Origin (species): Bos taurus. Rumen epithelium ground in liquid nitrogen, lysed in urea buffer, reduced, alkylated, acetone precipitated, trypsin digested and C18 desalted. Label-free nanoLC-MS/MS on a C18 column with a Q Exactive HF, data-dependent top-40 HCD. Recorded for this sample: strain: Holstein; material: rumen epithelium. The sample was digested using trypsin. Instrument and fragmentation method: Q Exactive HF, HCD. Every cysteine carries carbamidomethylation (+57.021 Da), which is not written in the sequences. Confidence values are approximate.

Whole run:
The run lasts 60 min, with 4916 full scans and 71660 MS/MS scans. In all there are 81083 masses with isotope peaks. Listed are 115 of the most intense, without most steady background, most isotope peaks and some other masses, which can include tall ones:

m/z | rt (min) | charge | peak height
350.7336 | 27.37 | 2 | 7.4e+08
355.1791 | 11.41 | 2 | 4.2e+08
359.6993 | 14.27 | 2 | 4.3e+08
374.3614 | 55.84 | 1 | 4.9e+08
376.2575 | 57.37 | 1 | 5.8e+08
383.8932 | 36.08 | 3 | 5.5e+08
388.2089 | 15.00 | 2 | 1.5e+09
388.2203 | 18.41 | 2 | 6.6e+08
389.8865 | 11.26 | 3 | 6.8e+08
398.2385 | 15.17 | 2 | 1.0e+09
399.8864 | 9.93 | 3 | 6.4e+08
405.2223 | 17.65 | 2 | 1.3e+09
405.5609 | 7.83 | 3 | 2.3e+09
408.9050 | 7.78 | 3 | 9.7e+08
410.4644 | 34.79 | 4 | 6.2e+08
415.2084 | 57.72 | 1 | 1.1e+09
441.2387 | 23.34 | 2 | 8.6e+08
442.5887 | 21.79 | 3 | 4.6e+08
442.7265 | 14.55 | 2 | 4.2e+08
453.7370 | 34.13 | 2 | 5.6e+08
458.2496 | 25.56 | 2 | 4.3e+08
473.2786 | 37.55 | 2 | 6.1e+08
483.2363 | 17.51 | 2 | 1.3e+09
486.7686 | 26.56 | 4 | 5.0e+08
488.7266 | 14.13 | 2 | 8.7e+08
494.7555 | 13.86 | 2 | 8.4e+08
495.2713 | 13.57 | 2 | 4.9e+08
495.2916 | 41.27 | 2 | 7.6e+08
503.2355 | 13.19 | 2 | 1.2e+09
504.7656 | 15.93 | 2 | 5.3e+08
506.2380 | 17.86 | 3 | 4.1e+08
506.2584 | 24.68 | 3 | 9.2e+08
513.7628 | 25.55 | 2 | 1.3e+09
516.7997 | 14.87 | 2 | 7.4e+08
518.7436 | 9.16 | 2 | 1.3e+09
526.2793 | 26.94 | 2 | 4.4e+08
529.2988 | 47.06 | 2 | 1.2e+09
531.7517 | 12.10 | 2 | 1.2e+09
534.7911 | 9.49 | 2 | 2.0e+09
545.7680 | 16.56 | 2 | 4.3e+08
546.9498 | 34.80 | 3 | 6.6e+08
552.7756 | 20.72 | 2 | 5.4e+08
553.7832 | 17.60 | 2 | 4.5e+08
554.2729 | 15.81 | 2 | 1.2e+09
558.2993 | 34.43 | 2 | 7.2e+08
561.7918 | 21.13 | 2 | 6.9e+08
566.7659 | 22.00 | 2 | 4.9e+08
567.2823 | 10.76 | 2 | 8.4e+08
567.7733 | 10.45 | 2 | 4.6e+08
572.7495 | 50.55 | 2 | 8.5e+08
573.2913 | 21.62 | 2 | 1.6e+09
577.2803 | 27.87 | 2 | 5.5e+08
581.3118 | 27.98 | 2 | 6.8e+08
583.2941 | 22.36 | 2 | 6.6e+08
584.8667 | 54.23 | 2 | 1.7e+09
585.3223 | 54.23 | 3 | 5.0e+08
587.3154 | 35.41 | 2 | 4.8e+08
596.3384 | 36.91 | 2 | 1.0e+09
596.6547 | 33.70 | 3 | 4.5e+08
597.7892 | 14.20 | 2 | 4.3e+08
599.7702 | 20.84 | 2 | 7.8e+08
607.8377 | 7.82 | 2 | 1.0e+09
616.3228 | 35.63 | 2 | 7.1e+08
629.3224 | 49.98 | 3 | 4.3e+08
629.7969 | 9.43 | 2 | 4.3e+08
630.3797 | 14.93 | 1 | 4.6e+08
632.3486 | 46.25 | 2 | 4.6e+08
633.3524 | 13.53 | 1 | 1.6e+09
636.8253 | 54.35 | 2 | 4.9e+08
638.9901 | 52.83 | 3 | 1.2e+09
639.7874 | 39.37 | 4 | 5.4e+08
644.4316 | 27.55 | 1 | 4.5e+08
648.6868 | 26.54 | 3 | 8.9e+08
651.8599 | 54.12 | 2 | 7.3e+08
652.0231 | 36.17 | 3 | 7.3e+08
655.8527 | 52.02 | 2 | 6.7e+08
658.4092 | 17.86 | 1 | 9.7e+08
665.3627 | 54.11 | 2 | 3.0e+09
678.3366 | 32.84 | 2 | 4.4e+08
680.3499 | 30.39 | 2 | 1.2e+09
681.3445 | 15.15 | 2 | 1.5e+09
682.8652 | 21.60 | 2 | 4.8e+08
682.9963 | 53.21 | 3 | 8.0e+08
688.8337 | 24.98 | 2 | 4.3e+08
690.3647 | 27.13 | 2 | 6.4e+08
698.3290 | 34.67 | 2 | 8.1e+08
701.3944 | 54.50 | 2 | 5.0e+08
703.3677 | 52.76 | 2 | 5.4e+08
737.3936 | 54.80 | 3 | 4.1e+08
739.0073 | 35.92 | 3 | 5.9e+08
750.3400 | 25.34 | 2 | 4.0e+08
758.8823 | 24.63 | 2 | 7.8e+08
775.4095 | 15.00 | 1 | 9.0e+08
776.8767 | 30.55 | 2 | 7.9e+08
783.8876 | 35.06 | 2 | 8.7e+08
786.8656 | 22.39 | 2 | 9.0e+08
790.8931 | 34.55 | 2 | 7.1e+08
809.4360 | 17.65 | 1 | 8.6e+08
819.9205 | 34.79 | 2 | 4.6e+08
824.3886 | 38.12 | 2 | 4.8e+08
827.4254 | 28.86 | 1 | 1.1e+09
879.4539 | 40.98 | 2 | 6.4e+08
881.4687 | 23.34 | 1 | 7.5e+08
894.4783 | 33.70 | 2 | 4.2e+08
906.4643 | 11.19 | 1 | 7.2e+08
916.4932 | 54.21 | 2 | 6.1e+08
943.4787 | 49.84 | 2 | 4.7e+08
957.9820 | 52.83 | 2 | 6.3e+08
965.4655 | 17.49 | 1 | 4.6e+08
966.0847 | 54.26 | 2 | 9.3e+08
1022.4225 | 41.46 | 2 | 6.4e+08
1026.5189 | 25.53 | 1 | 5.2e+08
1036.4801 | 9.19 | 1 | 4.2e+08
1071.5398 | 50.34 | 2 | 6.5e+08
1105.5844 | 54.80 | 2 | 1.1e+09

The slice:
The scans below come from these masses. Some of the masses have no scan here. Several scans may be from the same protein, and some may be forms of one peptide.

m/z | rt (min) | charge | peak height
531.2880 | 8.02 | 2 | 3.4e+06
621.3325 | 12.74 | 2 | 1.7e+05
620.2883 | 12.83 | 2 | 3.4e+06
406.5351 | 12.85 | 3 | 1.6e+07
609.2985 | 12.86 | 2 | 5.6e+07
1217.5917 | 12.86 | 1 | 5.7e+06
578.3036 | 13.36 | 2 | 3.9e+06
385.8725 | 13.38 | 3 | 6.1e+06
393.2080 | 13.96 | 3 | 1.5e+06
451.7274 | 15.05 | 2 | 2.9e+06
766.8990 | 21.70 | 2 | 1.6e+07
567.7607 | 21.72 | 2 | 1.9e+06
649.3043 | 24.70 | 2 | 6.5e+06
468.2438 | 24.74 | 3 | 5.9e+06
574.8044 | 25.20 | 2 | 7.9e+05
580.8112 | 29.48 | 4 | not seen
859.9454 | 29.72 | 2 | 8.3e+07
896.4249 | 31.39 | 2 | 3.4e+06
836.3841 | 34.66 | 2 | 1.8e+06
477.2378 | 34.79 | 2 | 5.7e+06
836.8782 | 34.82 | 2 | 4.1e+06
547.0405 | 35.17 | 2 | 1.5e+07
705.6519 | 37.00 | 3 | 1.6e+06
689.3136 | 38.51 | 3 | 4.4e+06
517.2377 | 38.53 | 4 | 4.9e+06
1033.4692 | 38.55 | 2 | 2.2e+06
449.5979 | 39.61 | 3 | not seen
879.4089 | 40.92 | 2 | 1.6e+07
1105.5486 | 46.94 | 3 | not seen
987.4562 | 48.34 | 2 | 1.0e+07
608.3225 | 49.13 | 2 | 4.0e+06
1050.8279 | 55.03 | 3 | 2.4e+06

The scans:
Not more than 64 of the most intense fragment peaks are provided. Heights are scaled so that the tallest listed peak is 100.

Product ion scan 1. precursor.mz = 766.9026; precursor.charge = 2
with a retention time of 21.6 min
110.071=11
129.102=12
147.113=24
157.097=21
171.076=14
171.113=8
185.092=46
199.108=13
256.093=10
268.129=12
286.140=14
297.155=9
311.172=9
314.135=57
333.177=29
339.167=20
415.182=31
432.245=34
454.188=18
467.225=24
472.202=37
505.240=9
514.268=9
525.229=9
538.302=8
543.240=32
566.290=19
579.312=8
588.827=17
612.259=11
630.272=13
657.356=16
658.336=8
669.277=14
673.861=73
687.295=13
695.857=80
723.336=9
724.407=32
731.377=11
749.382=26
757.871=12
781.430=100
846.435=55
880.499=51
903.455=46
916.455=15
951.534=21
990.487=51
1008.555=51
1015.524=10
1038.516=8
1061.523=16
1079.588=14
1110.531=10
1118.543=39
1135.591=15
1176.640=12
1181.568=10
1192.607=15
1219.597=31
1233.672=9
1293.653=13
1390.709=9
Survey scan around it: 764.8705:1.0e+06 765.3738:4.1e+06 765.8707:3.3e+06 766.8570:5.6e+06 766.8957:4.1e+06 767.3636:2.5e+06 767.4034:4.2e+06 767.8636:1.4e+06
Shortlist:
1) AAPTGPPRPFSSGYK (0.90)
Protein: Zinc finger protein 185 with LIM domain (ZNF185, A0A3Q1MPD6)
Ion assignments:
- 129.102: y1-H2O
- 147.113: y1
- 695.857: y13(2+)
- 731.377: y14(2+)
- 1135.591: y10
- 1192.607: y11
- 1293.653: y12
- 1390.709: y13
Apparently also in the isolation window: MADEAVCVGPAPTSK, 2+, precursor 766.86. Ions: y4 432.245, y7 657.356, y9 916.455, y10 1015.524

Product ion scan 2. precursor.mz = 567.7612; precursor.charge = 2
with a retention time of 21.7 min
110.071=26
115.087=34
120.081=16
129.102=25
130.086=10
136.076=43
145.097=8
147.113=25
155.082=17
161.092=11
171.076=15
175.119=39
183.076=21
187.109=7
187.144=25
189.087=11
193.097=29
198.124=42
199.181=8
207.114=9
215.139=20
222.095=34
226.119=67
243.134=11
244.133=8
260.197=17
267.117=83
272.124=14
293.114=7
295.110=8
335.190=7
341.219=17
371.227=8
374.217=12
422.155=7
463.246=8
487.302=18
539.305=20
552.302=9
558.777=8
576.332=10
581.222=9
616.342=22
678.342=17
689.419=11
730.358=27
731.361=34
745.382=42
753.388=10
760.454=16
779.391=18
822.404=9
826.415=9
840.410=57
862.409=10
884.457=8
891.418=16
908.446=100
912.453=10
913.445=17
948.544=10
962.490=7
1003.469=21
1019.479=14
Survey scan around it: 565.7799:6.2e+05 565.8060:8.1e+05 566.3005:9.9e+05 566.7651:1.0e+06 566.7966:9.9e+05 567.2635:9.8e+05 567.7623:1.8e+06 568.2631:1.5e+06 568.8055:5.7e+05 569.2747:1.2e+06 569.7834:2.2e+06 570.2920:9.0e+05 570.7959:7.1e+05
Shortlist:
1) MYSSNYELK (0.99)
Protein: Lipocalin 2 (LCN2, E1B6Z6)
Ion assignments:
- 129.102: y1-H2O
- 130.086: y1-NH3
- 136.076: Imm-Y
- 147.113: y1
- 260.197: y2
- 267.117: a2
- 295.110: b2
- 371.227: y3-H2O
- 552.302: y4
- 822.404: y7-H2O
- 840.410: y7
- 1003.469: y8

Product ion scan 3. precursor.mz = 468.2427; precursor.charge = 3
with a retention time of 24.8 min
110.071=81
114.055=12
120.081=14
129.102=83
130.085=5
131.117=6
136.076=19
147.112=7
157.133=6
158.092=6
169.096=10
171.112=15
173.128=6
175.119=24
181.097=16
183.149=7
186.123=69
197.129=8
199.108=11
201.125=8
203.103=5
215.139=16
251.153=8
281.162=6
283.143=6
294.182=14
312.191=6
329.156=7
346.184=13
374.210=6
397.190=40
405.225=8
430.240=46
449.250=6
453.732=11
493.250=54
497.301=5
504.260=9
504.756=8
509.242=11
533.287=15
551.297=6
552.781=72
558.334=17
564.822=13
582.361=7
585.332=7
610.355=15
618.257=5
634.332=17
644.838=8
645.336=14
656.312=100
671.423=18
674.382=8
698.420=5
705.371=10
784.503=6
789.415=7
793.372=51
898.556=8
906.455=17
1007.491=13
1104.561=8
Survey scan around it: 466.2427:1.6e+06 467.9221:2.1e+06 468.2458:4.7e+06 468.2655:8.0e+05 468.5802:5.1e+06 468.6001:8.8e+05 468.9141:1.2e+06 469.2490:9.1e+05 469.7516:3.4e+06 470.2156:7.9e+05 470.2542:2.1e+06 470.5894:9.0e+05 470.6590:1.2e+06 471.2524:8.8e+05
Shortlist:
1) [+42.0106]-AGKPTLHYFNGR (0.99)
Protein: Glutathione S-transferase A1 (GSTA1, Q28035)
Ion assignments:
- 110.071: Imm-H
- 114.055: b1
- 120.081: Imm-F
- 136.076: Imm-Y
- 158.092: y1-NH3
- 171.112: internal PT-CO
- 175.119: y1
- 181.097: internal PT-H2O
- 186.123: internal GK
- 197.129: internal TL-H2O
- 199.108: internal PT
- 215.139: internal TL
- 281.162: b3-H2O
- 294.182: internal PTL-H2O
- 312.191: internal PTL
- 329.156: y3-NH3
- 346.184: y3
- 374.210: b7(2+)
- 397.190: y6(2+)
- 449.250: internal PTLH
- 453.732: y7(2+)
- 493.250: y4
- 504.260: y8(2+)
- 552.781: y9(2+)
- 582.361: a6
- 610.355: b6
- 645.336: y11(2+)
- 656.312: y5
- 793.372: y6
- 906.455: y7
- 1104.561: y9

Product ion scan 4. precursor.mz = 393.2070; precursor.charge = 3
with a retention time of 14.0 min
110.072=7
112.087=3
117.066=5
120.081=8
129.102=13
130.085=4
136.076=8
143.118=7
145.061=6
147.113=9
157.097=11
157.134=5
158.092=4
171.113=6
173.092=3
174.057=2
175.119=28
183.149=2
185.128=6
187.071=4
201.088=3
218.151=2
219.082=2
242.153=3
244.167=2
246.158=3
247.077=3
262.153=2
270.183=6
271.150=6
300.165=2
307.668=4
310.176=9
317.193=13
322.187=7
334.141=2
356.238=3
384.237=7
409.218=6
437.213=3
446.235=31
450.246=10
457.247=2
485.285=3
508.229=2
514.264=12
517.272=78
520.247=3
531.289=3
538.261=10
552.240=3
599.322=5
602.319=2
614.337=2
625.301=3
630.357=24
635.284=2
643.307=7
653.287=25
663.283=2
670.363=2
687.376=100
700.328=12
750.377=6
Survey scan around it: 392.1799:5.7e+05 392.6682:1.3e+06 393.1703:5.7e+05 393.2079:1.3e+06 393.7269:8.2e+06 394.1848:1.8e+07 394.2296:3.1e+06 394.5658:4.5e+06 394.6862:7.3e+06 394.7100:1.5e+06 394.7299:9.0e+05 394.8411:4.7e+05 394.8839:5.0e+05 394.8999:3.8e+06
Shortlist:
1) RNLTNEGAFR (0.90)
Protein: Zinc finger protein 185 with LIM domain (ZNF185, A0A3Q1MPD6)
Ion assignments:
- 112.087: Imm-R-NH3
- 120.081: Imm-F
- 158.092: y1-NH3
- 175.119: y1
- 271.150: b2
- 300.165: b5(2+)
- 322.187: y2
- 356.238: a3
- 384.237: b3
- 450.246: y4
- 485.285: b4
- 599.322: b5
Apparently also in the isolation window: VGLAEAAR, 2+, precursor 393.73. Ions: b2 157.097, y2 246.158, b3 270.183, y3 317.193, y4 446.235, y5 517.272, y6 630.357, y7 687.376

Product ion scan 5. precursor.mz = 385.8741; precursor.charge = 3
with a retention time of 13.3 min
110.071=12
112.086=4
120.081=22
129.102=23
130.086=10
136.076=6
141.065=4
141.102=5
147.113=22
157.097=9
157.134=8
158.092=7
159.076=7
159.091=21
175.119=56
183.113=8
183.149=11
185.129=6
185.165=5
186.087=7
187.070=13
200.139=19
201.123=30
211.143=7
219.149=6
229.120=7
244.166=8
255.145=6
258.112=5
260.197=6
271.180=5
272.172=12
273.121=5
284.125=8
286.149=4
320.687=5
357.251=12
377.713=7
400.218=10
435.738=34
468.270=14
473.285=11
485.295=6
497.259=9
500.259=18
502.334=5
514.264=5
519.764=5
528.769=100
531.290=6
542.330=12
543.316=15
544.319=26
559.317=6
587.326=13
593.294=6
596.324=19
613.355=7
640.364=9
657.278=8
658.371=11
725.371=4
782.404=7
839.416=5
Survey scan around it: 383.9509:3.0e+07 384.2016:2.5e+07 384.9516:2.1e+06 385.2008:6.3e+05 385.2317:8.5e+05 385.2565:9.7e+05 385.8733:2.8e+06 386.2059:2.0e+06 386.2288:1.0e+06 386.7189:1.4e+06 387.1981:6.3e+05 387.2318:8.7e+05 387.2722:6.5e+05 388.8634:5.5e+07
Shortlist:
1) VGEAWQGRPR (0.99)
Protein: Zinc finger protein 185 with LIM domain (ZNF185, A0A3Q1MPD6)
Ion assignments:
- 112.086: Imm-R-NH3
- 129.102: a2
- 157.097: b2
- 158.092: y1-NH3
- 159.076: internal GE-CO
- 159.091: Imm-W
- 175.119: y1
- 186.087: internal QG
- 187.070: internal GE
- 255.145: y2-NH3
- 272.172: y2
- 400.218: y6(2+)
- 435.738: y7(2+)
- 468.270: y4-NH3
- 485.295: y4
- 500.259: y8(2+)
- 519.764: y9-H2O(2+)
- 528.769: y9(2+)
- 596.324: y5-NH3
- 613.355: y5
- 782.404: y6-NH3

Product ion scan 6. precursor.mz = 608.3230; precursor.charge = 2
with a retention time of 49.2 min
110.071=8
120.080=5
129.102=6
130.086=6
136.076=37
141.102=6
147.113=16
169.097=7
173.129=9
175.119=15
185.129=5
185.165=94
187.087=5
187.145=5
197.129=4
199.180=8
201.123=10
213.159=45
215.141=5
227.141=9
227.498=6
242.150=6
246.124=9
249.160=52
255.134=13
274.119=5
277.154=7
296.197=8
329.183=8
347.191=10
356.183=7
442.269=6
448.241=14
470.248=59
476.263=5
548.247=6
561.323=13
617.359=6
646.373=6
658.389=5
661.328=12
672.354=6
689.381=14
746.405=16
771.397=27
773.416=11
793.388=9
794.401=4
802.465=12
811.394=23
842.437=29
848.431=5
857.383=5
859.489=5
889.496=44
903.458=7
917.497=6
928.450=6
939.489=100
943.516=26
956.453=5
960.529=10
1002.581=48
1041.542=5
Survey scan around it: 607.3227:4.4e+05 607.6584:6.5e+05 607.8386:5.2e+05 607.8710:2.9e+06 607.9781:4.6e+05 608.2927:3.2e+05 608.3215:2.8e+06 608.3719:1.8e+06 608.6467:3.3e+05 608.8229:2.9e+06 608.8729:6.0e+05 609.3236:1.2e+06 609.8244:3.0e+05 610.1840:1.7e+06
Shortlist:
1) YLPAFENVLK plus a sodium ion in place of a proton (+21.982 Da), site not determined (0.90)
Protein: Glutathione S-transferase A1 (GSTA1, Q28035)
Ion assignments:
- 120.080: Imm-F
- 129.102: y1-H2O
- 130.086: y1-NH3
- 136.076: Imm-Y
- 147.113: y1
- 249.160: a2
- 277.154: b2
- 470.248: y8(2+)
- 771.397: y6
- 842.437: y7
- 857.383: b7
- 928.450: a8
- 939.489: y8
- 956.453: b8

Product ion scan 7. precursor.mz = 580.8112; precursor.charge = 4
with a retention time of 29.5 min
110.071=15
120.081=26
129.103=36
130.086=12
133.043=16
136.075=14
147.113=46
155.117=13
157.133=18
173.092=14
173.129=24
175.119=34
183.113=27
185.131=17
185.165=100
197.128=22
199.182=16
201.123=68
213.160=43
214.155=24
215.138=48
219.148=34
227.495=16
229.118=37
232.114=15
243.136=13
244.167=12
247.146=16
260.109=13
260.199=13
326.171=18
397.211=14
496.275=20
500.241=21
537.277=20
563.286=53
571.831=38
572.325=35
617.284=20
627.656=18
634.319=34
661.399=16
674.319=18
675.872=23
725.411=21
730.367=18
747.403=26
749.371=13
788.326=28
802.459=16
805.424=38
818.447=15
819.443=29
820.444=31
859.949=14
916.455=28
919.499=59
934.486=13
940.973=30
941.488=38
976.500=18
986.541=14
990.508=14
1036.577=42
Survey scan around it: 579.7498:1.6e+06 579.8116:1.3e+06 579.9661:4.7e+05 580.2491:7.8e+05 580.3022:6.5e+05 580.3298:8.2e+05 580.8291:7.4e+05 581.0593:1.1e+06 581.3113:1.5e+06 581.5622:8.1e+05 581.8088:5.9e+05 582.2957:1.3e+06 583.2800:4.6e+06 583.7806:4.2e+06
Shortlist:
1) IVEVNGVCVEGKPHGEVVSAIK (0.90)
Protein: Na(+)/H(+) exchange regulatory cofactor NHE-RF1 (NHERF1, Q3SZK8)
Ion assignments:
- 110.071: Imm-H
- 129.103: y1-H2O
- 130.086: y1-NH3
- 133.043: Imm-C(cam)
- 147.113: y1
- 185.165: a2
- 201.123: y4-NH3(2+)
- 213.160: b2
- 260.199: y2
- 537.277: y15(3+)
- 634.319: b12-NH3(2+)
- 675.872: y13(2+)
- 725.411: y14(2+)
- 802.459: y8
- 805.424: y15(2+)
- 1036.577: y10

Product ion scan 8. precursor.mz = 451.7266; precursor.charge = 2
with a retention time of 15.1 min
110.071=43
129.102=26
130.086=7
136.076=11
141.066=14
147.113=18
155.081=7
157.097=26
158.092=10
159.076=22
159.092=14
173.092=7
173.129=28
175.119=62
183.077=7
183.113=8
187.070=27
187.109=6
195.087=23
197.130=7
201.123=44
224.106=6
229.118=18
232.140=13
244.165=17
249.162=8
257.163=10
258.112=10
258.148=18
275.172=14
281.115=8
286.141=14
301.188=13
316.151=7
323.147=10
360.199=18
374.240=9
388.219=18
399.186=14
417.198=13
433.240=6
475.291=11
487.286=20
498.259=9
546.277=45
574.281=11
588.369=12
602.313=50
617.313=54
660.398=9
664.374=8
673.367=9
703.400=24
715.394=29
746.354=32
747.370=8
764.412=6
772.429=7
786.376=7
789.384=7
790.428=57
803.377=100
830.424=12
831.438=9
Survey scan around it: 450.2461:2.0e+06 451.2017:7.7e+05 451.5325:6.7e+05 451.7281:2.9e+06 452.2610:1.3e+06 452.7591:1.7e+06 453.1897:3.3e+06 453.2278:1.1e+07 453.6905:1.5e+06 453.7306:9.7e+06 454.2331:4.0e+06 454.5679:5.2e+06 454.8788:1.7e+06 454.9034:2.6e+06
Compared with scan 5, the neutral mass is about 253.16 Da lighter. Shared peaks include scan 5's b2 and y1. Shifted by that mass: scan 5's y4 to 232.140 (y2 here), y5 to 360.199 (y3 here).
Shortlist:
1) VGEAWQGR (0.99)
Protein: Zinc finger protein 185 with LIM domain (ZNF185, A0A3Q1MPD6)
Ion assignments:
- 129.102: a2
- 157.097: b2
- 158.092: y1-NH3
- 159.092: Imm-W
- 175.119: y1
- 232.140: y2
- 258.148: a3
- 286.141: b3
- 360.199: y3
- 546.277: y4
- 617.313: y5
- 746.354: y6
- 803.377: y7

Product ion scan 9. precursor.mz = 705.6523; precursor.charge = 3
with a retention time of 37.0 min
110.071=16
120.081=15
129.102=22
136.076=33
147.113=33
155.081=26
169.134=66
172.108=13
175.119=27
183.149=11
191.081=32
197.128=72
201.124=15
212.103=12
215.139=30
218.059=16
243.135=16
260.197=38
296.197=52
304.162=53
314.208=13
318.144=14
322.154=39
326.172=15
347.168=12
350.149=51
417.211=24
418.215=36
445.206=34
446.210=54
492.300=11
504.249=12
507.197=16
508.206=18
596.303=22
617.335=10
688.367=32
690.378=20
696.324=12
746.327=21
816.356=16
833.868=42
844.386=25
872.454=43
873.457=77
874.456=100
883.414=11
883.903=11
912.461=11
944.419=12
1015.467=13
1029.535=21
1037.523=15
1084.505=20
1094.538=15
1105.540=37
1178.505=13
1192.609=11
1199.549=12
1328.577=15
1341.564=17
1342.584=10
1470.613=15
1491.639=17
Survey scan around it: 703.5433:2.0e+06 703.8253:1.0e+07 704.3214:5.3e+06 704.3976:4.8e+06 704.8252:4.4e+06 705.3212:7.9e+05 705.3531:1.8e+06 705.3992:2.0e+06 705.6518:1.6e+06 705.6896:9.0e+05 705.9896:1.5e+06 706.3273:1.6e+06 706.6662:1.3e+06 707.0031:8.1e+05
Shortlist:
1) YWVPVEYEEEEKEEEK (0.90)
Protein: FLII actin remodeling protein (FLII, A0AAA9TV36)
Ion assignments:
- 129.102: y1-H2O
- 136.076: Imm-Y
- 147.113: y1
- 322.154: a2
- 350.149: b2
- 833.868: y13(2+)
- 883.414: y14(2+)
- 1178.505: y9
- 1341.564: y10
- 1470.613: y11
Apparently also in the isolation window: ITVIPVYEDGDGTHLTGNGR, 3+, precursor 705.36. Ions: y1 175.119, b2 215.139, b3 314.208, y5 504.249, y6 617.335, y9 912.461, y11 1084.505, y13 1328.577, y14 1491.639

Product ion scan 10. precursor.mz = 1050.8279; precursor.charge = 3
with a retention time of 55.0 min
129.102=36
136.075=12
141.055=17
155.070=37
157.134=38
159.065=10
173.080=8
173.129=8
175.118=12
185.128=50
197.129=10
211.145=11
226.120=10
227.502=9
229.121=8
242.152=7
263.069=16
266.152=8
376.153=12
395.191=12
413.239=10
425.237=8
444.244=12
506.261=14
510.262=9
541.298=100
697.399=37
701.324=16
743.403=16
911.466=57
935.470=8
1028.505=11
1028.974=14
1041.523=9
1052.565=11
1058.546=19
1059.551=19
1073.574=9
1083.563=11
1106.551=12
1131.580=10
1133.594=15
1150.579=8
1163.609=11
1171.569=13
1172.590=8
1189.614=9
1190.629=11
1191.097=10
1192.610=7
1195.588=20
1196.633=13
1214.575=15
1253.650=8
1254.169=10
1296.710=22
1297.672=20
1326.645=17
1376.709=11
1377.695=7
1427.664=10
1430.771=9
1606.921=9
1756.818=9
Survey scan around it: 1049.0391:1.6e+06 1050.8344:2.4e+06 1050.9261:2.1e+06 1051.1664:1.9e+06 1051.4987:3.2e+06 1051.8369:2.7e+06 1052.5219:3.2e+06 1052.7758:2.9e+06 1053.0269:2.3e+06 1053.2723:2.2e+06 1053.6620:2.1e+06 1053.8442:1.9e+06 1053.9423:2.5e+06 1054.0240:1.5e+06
Shortlist:
1) ALIDM[+15.9949]YSEGVADLGEMIMHFPLCPPAEK (0.99)
Protein: Glutathione S-transferase A1 (GSTA1, Q28035)
Ion assignments:
- 129.102: y1-H2O
- 136.075: Imm-Y
- 157.134: a2
- 185.128: b2
- 211.145: internal PL
- 229.121: internal ID
- 263.069: internal DM[+15.9949]
- 266.152: internal PPA
- 376.153: internal IDM[+15.9949]
- 395.191: internal PPAE
- 413.239: b4
- 444.244: y4
- 541.298: y5
- 701.324: y6
- 911.466: y8
- 935.470: y16(2+)
- 1028.505: y18(2+)
- 1041.523: y9-NH3
- 1058.546: y9
- 1059.551: y9 iso1
- 1106.551: y20(2+)
- 1195.588: y10
- 1214.575: y22(2+)
- 1326.645: y11
- 1756.818: y15

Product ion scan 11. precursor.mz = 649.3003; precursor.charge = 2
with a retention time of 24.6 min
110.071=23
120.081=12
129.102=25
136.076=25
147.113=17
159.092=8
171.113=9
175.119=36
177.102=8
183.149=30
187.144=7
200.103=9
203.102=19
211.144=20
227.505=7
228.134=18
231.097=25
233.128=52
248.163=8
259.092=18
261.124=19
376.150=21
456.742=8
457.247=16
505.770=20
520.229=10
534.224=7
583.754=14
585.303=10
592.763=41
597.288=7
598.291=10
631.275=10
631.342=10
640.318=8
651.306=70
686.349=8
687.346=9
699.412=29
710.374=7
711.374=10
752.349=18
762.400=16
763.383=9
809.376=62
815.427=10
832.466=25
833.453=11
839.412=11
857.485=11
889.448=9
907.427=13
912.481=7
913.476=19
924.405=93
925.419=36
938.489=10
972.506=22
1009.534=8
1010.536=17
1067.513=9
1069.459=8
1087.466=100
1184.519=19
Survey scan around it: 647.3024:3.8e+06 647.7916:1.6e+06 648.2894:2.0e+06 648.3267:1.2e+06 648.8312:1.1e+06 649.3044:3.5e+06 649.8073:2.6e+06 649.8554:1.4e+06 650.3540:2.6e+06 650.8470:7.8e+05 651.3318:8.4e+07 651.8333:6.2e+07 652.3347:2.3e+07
Shortlist:
1) LPYDGTPYSER (0.90)
Protein: Zinc finger protein 185 with LIM domain (ZNF185, A0A3Q1MPD6)
Ion assignments:
- 136.076: Imm-Y
- 175.119: y1
- 183.149: a2
- 211.144: b2
- 233.128: internal PY-CO
- 261.124: internal PY
- 376.150: internal PYD
- 583.754: y10-H2O(2+)
- 592.763: y10(2+)
- 631.275: internal PYDGTP
- 651.306: y5
- 752.349: y6
- 809.376: y7
- 907.427: b8
- 924.405: y8
- 1069.459: y9-H2O
- 1087.466: y9
- 1184.519: y10

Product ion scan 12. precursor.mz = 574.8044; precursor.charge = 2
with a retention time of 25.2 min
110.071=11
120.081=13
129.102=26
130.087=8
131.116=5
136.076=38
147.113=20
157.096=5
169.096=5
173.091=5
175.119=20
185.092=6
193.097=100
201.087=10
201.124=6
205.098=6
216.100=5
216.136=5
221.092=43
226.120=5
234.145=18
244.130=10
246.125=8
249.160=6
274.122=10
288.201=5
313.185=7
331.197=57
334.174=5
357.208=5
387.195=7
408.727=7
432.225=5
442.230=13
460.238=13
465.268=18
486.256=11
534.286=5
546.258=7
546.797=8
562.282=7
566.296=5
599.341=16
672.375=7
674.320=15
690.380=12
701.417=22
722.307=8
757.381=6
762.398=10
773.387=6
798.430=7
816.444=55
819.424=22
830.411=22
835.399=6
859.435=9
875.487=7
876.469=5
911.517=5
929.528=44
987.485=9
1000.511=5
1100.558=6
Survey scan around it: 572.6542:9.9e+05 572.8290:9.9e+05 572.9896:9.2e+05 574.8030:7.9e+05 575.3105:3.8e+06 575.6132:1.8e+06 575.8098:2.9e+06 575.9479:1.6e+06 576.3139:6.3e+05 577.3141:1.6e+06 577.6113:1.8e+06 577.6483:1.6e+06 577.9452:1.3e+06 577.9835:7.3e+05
Shortlist:
1) LCIEVTAQSK (0.90)
Protein: ATP-binding cassette sub-family E member 1 (ABCE1, A4IFE6)
Ion assignments:
- 129.102: y1-H2O
- 130.087: y1-NH3
- 147.113: y1
- 216.136: y2-H2O
- 234.145: y2
- 246.125: a2
- 274.122: b2
- 534.286: y5
- 762.398: y7
- 875.487: y8
Apparently also in the isolation window: GYLDKLEPSK, 2+, precursor 575.31. Ions: b2 221.092, y3 331.197, b3 334.174, y4 460.238, b6 690.380, y6 701.417, y7 816.444, b7 819.424, y8 929.528

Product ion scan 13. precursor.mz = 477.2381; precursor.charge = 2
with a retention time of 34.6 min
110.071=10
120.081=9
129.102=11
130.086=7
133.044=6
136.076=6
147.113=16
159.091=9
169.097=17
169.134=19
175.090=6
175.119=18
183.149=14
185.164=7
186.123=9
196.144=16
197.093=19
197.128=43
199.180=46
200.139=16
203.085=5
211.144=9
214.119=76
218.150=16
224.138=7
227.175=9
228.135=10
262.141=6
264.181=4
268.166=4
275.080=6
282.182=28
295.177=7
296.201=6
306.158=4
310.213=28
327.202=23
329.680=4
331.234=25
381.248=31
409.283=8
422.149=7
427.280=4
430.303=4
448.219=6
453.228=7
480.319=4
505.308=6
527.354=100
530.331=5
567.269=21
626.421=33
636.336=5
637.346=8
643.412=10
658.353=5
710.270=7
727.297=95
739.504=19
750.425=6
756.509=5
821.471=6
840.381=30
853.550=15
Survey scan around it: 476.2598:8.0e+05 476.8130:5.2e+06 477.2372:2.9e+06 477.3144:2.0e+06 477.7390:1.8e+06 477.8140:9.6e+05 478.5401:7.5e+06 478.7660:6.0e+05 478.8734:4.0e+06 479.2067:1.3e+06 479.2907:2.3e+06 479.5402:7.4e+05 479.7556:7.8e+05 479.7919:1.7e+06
Shortlist:
1) LLCNFMR (0.99)
Protein: Proteasome subunit alpha type-1 (PSMA1, Q3T0X5)
Ion assignments:
- 120.081: Imm-F
- 133.044: Imm-C(cam)
- 175.119: y1
- 199.180: a2
- 227.175: b2
- 306.158: y2
- 422.149: internal CNF
- 453.228: y3
- 567.269: y4
- 710.270: y5-NH3
- 727.297: y5
- 840.381: y6

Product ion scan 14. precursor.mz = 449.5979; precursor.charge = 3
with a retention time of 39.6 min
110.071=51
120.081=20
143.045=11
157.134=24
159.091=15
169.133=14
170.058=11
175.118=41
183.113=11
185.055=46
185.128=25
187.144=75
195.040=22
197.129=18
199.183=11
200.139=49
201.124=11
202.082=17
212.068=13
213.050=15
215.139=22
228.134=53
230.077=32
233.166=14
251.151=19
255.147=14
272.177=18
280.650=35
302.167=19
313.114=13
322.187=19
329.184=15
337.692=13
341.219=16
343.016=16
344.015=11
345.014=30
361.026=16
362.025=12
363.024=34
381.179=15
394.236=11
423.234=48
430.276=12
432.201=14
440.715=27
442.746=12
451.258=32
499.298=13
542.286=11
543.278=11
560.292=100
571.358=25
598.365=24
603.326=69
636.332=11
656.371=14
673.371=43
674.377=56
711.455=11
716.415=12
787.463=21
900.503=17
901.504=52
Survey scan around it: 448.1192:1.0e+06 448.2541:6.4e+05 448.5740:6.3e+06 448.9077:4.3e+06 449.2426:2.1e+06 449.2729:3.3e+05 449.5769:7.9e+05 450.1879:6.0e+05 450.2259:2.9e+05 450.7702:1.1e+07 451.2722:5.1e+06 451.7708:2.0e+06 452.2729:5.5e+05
Shortlist:
1) HLLLVDPEGVVR (0.45)
Protein: SHC-transforming protein 1 (SHC1, Q0IIE2), if the peptide is right
Ion assignments:
- 110.071: Imm-H
- 175.118: y1
- 251.151: b2
- 430.276: y4
- 542.286: y5-NH3
- 656.371: y6

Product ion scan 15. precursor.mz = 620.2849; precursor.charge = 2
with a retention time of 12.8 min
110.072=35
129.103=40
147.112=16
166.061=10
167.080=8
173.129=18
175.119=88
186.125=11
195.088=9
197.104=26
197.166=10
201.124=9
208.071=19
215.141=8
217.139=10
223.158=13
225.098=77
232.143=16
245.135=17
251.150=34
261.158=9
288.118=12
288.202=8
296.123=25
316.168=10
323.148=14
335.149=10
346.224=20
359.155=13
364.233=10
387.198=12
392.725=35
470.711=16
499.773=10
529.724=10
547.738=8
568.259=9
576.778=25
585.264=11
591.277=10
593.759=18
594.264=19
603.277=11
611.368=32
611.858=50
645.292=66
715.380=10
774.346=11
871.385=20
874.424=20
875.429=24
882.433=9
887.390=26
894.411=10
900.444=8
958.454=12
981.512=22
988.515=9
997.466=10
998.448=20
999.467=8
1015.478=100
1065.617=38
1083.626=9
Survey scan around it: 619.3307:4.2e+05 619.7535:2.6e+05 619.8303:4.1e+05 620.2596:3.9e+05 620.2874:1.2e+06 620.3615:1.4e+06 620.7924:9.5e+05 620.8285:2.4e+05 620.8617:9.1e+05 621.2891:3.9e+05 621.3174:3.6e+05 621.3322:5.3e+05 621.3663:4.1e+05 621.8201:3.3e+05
Shortlist:
1) SHGQDYLVGNK + a sodium ion in place of a proton (+21.982 Da) (site open) (0.90)
Protein: Glutathione S-transferase A1 (GSTA1, Q28035)
Ion assignments:
- 110.072: Imm-H
- 129.103: y1-H2O
- 147.112: y1
- 197.104: a2
- 225.098: b2
- 261.158: y2
- 323.148: internal HGQ
- 568.259: y10-NH3(2+)
- 576.778: y10(2+)
- 958.454: y8
- 997.466: y9-H2O
- 998.448: y9-NH3
- 1015.478: y9

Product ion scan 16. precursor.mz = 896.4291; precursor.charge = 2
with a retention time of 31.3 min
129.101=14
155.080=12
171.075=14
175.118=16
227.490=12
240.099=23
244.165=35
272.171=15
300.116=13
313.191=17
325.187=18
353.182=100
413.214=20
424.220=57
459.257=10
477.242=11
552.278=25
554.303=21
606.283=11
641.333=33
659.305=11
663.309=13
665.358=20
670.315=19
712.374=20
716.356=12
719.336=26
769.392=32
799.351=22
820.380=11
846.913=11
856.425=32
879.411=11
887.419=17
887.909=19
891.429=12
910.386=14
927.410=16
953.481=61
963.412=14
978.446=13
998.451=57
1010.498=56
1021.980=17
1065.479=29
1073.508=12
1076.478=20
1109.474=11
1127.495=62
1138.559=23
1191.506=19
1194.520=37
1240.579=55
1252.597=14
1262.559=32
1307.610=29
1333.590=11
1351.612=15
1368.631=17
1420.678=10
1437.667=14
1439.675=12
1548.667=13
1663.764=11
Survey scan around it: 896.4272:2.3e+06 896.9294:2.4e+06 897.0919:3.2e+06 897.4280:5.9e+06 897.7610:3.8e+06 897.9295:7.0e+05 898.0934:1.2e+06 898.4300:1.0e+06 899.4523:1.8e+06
Shortlist:
1) KSNSLADLEDMETNPK (0.99)
Protein: Zinc finger protein 185 with LIM domain (ZNF185, A0A3Q1MPD6)
Ion assignments:
- 129.101: y1-H2O
- 244.165: y2
- 459.257: y4
- 716.356: b7
- 719.336: y6
- 887.419: precursor-H2O(2+)
- 887.909: precursor-NH3(2+)
- 963.412: y8
- 1073.508: b10
- 1076.478: y9
- 1191.506: y10
- 1262.559: y11
- 1333.590: b12
- 1548.667: b14
- 1663.764: y15

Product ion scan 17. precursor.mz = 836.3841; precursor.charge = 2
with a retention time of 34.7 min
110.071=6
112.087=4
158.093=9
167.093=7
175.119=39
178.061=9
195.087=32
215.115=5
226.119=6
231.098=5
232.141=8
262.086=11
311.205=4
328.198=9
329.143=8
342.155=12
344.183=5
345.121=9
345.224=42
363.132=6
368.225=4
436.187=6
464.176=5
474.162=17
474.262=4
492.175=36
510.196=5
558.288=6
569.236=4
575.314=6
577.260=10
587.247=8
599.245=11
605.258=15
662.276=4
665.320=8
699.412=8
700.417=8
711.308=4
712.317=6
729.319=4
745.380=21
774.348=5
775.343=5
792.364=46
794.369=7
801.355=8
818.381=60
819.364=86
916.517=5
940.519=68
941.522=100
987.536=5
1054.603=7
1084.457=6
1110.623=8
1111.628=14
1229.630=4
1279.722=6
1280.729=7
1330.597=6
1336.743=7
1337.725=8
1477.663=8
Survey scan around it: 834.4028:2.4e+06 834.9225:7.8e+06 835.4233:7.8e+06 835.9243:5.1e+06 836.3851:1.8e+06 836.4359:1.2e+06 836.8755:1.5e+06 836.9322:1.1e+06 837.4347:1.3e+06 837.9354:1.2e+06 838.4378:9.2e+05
Shortlist:
1) GHFFVEDQIYCEK (0.90)
Protein: PDZ and LIM domain protein 1 (PDLIM1, Q5E9E1)
Ion assignments:
- 110.071: Imm-H
- 167.093: a2
- 195.087: b2
- 342.155: b3
- 436.187: y3
- 599.245: y4
- 1084.457: y8
- 1330.597: y10
- 1477.663: y11

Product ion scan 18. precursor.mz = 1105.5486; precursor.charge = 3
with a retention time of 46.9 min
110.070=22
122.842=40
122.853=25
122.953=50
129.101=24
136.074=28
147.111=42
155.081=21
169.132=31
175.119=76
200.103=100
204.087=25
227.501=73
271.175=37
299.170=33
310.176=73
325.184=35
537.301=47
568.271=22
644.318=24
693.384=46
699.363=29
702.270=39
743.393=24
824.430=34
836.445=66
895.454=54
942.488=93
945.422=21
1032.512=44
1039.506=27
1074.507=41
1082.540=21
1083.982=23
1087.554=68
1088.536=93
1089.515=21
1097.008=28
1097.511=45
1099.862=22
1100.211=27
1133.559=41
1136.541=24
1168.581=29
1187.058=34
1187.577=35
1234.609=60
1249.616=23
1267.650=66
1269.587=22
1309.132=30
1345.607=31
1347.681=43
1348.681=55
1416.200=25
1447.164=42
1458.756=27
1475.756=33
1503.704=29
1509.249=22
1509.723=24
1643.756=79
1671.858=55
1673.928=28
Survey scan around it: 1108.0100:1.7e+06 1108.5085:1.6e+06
Shortlist:
1) GAAVGETLKDPEVCTDPVQLTTHAMGVNIYK (0.99)
Protein: Large ribosomal subunit protein mL54 (MRPL54, F1N148)
Ion assignments:
- 110.070: Imm-H
- 129.101: y1-H2O
- 136.074: Imm-Y
- 147.111: y1
- 200.103: b3
- 271.175: a4
- 299.170: b4
- 310.176: y2
- 325.184: internal PVQ
- 537.301: y4
- 568.271: b7-H2O
- 693.384: y6
- 699.363: b8
- 702.270: internal PEVCTD
- 824.430: y7
- 836.445: y15(2+)
- 895.454: y8
- 942.488: b10
- 1032.512: y9
- 1082.540: b21-H2O(2+)
- 1099.862: precursor-NH3(3+)
- 1133.559: y10
- 1168.581: b12
- 1187.058: y21(2+)
- 1234.609: y11
- 1249.616: b13-H2O
- 1267.650: b13
- 1347.681: y12
- 1348.681: y12 iso1
- 1458.756: y13-NH3
- 1475.756: y13
- 1643.756: b16
- 1671.858: y15

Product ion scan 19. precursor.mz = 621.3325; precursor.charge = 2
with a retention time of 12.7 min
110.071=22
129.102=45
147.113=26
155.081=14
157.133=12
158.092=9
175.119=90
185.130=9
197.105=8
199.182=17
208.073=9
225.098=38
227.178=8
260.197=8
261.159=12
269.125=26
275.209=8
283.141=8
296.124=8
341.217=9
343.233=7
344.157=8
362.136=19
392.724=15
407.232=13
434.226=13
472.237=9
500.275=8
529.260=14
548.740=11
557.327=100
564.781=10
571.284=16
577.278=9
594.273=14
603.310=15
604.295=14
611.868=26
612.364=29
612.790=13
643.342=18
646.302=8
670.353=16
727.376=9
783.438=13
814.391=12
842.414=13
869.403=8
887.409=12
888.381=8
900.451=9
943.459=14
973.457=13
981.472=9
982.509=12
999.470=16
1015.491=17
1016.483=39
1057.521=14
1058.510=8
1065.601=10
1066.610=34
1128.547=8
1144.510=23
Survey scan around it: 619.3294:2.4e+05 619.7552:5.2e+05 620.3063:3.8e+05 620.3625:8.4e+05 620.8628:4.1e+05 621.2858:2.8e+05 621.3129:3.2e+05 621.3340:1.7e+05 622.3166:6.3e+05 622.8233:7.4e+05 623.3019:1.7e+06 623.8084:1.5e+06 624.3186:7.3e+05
Shortlist:
1) KLQGKDHVCR via the M+1 peak (0.90)
Protein: non-specific serine/threonine protein kinase (TTBK2, A0AAA9SJA3)
Ion assignments:
- 110.071: Imm-H
- 158.092: y1-NH3
- 175.119: y1
- 434.226: y3
- 571.284: y4
- 814.391: y6
- 981.472: y8-H2O
- 999.470: y8

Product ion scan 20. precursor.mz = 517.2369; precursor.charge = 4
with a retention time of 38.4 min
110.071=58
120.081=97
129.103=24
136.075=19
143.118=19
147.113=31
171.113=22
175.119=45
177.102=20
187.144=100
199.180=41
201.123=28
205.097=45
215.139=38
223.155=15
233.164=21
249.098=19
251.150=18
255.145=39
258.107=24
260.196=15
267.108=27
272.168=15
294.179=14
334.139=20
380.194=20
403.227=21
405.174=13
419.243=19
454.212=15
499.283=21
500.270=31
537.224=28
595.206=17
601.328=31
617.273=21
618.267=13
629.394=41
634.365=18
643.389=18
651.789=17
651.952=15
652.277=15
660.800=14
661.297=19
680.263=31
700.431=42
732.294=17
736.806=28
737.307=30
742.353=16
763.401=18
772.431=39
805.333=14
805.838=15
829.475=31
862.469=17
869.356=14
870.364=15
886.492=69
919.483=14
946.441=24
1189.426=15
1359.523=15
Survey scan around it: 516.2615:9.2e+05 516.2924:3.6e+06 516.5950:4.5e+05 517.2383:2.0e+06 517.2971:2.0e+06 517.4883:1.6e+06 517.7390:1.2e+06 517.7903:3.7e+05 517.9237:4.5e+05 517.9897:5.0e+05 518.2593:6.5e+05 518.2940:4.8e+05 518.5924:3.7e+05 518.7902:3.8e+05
Shortlist:
1) ITLEHLGICCHDYCFK (0.99)
Protein: Zinc finger protein 185 with LIM domain (ZNF185, A0A3Q1MPD6)
Ion assignments:
- 110.071: Imm-H
- 120.081: Imm-F
- 129.103: y1-H2O
- 136.075: Imm-Y
- 147.113: y1
- 187.144: a2
- 215.139: b2
- 294.179: y2
- 380.194: internal LEH
- 454.212: y3
- 537.224: y12(3+)
- 595.206: y8(2+)
- 617.273: y4
- 680.263: y10(2+)
- 732.294: y5
- 736.806: y11(2+)
- 737.307: y11(2+) iso1
- 805.333: y12(2+)
- 805.838: y12(2+) iso1
- 869.356: y6
- 870.364: y6 iso1
- 1189.426: y8
- 1359.523: y10

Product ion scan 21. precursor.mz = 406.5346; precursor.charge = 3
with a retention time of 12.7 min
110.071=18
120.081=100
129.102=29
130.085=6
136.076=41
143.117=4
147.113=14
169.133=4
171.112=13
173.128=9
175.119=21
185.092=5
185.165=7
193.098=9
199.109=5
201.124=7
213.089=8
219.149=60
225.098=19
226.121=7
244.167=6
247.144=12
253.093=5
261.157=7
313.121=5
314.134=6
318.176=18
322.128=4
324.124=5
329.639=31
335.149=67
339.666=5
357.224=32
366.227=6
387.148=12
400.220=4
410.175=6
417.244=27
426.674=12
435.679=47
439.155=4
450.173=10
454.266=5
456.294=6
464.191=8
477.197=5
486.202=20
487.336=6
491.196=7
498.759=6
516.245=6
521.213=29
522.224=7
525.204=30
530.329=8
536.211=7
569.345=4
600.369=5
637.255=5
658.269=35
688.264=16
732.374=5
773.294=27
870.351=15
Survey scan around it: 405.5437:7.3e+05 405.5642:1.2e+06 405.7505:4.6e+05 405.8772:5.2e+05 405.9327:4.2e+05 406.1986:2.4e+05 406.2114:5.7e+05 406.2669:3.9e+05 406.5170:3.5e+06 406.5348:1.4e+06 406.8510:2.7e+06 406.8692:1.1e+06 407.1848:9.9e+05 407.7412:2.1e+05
Compared with scan 15, the neutral mass is about 21.97 Da lighter. The peaks in common include that scan's b2, y1 and y2.
Shortlist:
1) SHGQDYLVGNK (0.99)
Protein: Glutathione S-transferase A1 (GSTA1, Q28035)
Ion assignments:
- 110.071: Imm-H
- 129.102: y1-H2O
- 130.085: y1-NH3
- 136.076: Imm-Y
- 147.113: y1
- 225.098: b2
- 261.157: y2
- 318.176: y3
- 400.220: y4-NH3
- 410.175: b4
- 417.244: y4
- 525.204: b5
- 530.329: y5
- 688.264: b6

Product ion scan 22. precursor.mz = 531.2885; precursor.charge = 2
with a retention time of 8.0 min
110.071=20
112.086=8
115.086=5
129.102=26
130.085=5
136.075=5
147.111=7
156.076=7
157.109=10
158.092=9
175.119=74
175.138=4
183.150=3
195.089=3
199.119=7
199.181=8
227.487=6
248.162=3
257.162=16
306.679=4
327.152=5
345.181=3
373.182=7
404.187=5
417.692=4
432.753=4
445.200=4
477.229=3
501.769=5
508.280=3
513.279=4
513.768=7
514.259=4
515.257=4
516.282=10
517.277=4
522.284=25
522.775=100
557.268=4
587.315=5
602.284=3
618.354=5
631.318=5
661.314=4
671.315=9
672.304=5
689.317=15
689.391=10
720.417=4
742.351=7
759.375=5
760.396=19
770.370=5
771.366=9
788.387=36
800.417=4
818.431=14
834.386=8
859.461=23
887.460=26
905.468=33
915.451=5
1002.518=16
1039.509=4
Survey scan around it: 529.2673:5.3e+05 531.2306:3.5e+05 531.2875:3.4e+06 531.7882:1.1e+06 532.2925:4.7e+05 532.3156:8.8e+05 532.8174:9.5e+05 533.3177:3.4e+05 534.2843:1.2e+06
Shortlist:
1) RSEAASSVVR (0.99)
Protein: Zinc finger protein 185 with LIM domain (ZNF185, A0A3Q1MPD6)
Ion assignments:
- 112.086: Imm-R-NH3
- 157.109: y1-H2O
- 158.092: y1-NH3
- 175.119: y1
- 257.162: y2-NH3
- 373.182: b3
- 515.257: b5
- 522.284: precursor-H2O(2+)
- 522.775: precursor-NH3(2+)
- 602.284: b6
- 618.354: y6
- 671.315: b7-H2O
- 689.317: b7
- 689.391: y7
- 760.396: a8
- 770.370: b8-H2O
- 771.366: b8-NH3
- 788.387: b8
- 800.417: y8-H2O
- 818.431: y8
- 859.461: a9
- 887.460: b9
- 905.468: y9

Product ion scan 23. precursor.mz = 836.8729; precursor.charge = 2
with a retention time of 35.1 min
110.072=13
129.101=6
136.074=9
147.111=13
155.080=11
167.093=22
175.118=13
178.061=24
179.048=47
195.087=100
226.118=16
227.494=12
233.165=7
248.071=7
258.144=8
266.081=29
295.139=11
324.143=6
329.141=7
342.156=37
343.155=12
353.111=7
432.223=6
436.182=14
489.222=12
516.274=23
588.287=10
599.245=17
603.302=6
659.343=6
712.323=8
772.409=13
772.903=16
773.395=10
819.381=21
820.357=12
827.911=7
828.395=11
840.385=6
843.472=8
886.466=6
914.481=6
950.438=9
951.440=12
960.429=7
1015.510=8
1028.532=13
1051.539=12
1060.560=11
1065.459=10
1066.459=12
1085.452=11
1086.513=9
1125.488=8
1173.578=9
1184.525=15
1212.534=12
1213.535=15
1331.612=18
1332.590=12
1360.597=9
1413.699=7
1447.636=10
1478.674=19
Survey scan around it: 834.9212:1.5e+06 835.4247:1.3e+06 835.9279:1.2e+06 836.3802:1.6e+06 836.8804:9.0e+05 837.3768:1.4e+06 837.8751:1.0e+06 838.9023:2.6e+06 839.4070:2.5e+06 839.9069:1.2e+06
Shortlist:
1) GHFFVEDQIYCEK via the M+1 peak (0.80)
2) GHFFVEDQ[+0.9840]IYCEK (0.05)
The 1 Da shift has two readings: isotope or deamidation.
Protein: PDZ and LIM domain protein 1 (PDLIM1, Q5E9E1)
Ion assignments, assuming the first:
- 110.072: Imm-H
- 129.101: y1-H2O
- 136.074: Imm-Y
- 147.111: y1
- 167.093: a2
- 195.087: b2
- 258.144: y2-H2O
- 324.143: b3-H2O
- 342.156: b3
- 436.182: y3
- 489.222: b4
- 588.287: b5
- 599.245: y4
- 712.323: y5
- 840.385: y6
- 960.429: b8
- 1066.459: y8-H2O

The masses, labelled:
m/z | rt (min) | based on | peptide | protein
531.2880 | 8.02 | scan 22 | RSEAASSVVR | ZNF185
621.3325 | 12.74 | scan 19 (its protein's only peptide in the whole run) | KLQGKDHVCR via the M+1 peak | TTBK2 (rests on one peptide)
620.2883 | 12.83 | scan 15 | SHGQDYLVGNK and a sodium ion in place of a proton (+21.982 Da), position not fixed by the fragments | GSTA1
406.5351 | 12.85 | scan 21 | SHGQDYLVGNK | GSTA1
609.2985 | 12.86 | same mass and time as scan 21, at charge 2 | SHGQDYLVGNK | GSTA1
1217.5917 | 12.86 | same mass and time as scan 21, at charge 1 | SHGQDYLVGNK | GSTA1
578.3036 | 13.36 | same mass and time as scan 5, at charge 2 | VGEAWQGRPR | ZNF185
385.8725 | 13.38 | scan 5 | VGEAWQGRPR | ZNF185
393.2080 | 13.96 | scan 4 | RNLTNEGAFR | ZNF185
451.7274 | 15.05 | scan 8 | VGEAWQGR | ZNF185
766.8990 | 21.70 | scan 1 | AAPTGPPRPFSSGYK | ZNF185
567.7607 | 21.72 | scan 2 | MYSSNYELK | LCN2
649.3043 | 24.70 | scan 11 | LPYDGTPYSER | ZNF185
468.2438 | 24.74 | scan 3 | [+42.0106]-AGKPTLHYFNGR | GSTA1
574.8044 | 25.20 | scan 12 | LCIEVTAQSK | ABCE1
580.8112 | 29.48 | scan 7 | IVEVNGVCVEGKPHGEVVSAIK | NHERF1
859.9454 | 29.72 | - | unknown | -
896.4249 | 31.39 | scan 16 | KSNSLADLEDMETNPK | ZNF185
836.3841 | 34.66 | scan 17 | GHFFVEDQIYCEK | PDLIM1
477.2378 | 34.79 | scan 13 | LLCNFMR | PSMA1
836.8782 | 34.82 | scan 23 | GHFFVEDQIYCEK via the M+1 peak (uncertain) | PDLIM1
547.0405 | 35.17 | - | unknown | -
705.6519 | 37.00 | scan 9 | YWVPVEYEEEEKEEEK | FLII
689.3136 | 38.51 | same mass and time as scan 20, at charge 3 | ITLEHLGICCHDYCFK | ZNF185
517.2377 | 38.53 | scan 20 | ITLEHLGICCHDYCFK | ZNF185
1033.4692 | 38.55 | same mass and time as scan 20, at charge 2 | ITLEHLGICCHDYCFK | ZNF185
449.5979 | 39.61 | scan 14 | HLLLVDPEGVVR (only a guess) | SHC1, if the peptide is right
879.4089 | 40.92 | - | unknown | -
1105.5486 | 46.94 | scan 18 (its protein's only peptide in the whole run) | GAAVGETLKDPEVCTDPVQLTTHAMGVNIYK | MRPL54 (rests on one peptide)
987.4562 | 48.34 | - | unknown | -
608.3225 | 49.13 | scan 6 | YLPAFENVLK plus a sodium ion in place of a proton (+21.982 Da), site not determined | GSTA1
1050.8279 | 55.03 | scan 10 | ALIDM[+15.9949]YSEGVADLGEMIMHFPLCPPAEK | GSTA1

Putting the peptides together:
- Scans 1, 4, 5, 8, 11, 16, 20 and 22: 8 peptides of Zinc finger protein 185 with LIM domain (ZNF185, A0A3Q1MPD6). These scans cover residues 125-139, 177-186, 291-300, 387-402, 417-426, 611-621 and 640-655 of its 687 residues.
- Scans 3, 6, 10, 15 and 21: 4 peptides of Glutathione S-transferase A1 (GSTA1, Q28035). These scans cover residues 2-13, 90-117 and 132-152 of its 222 residues.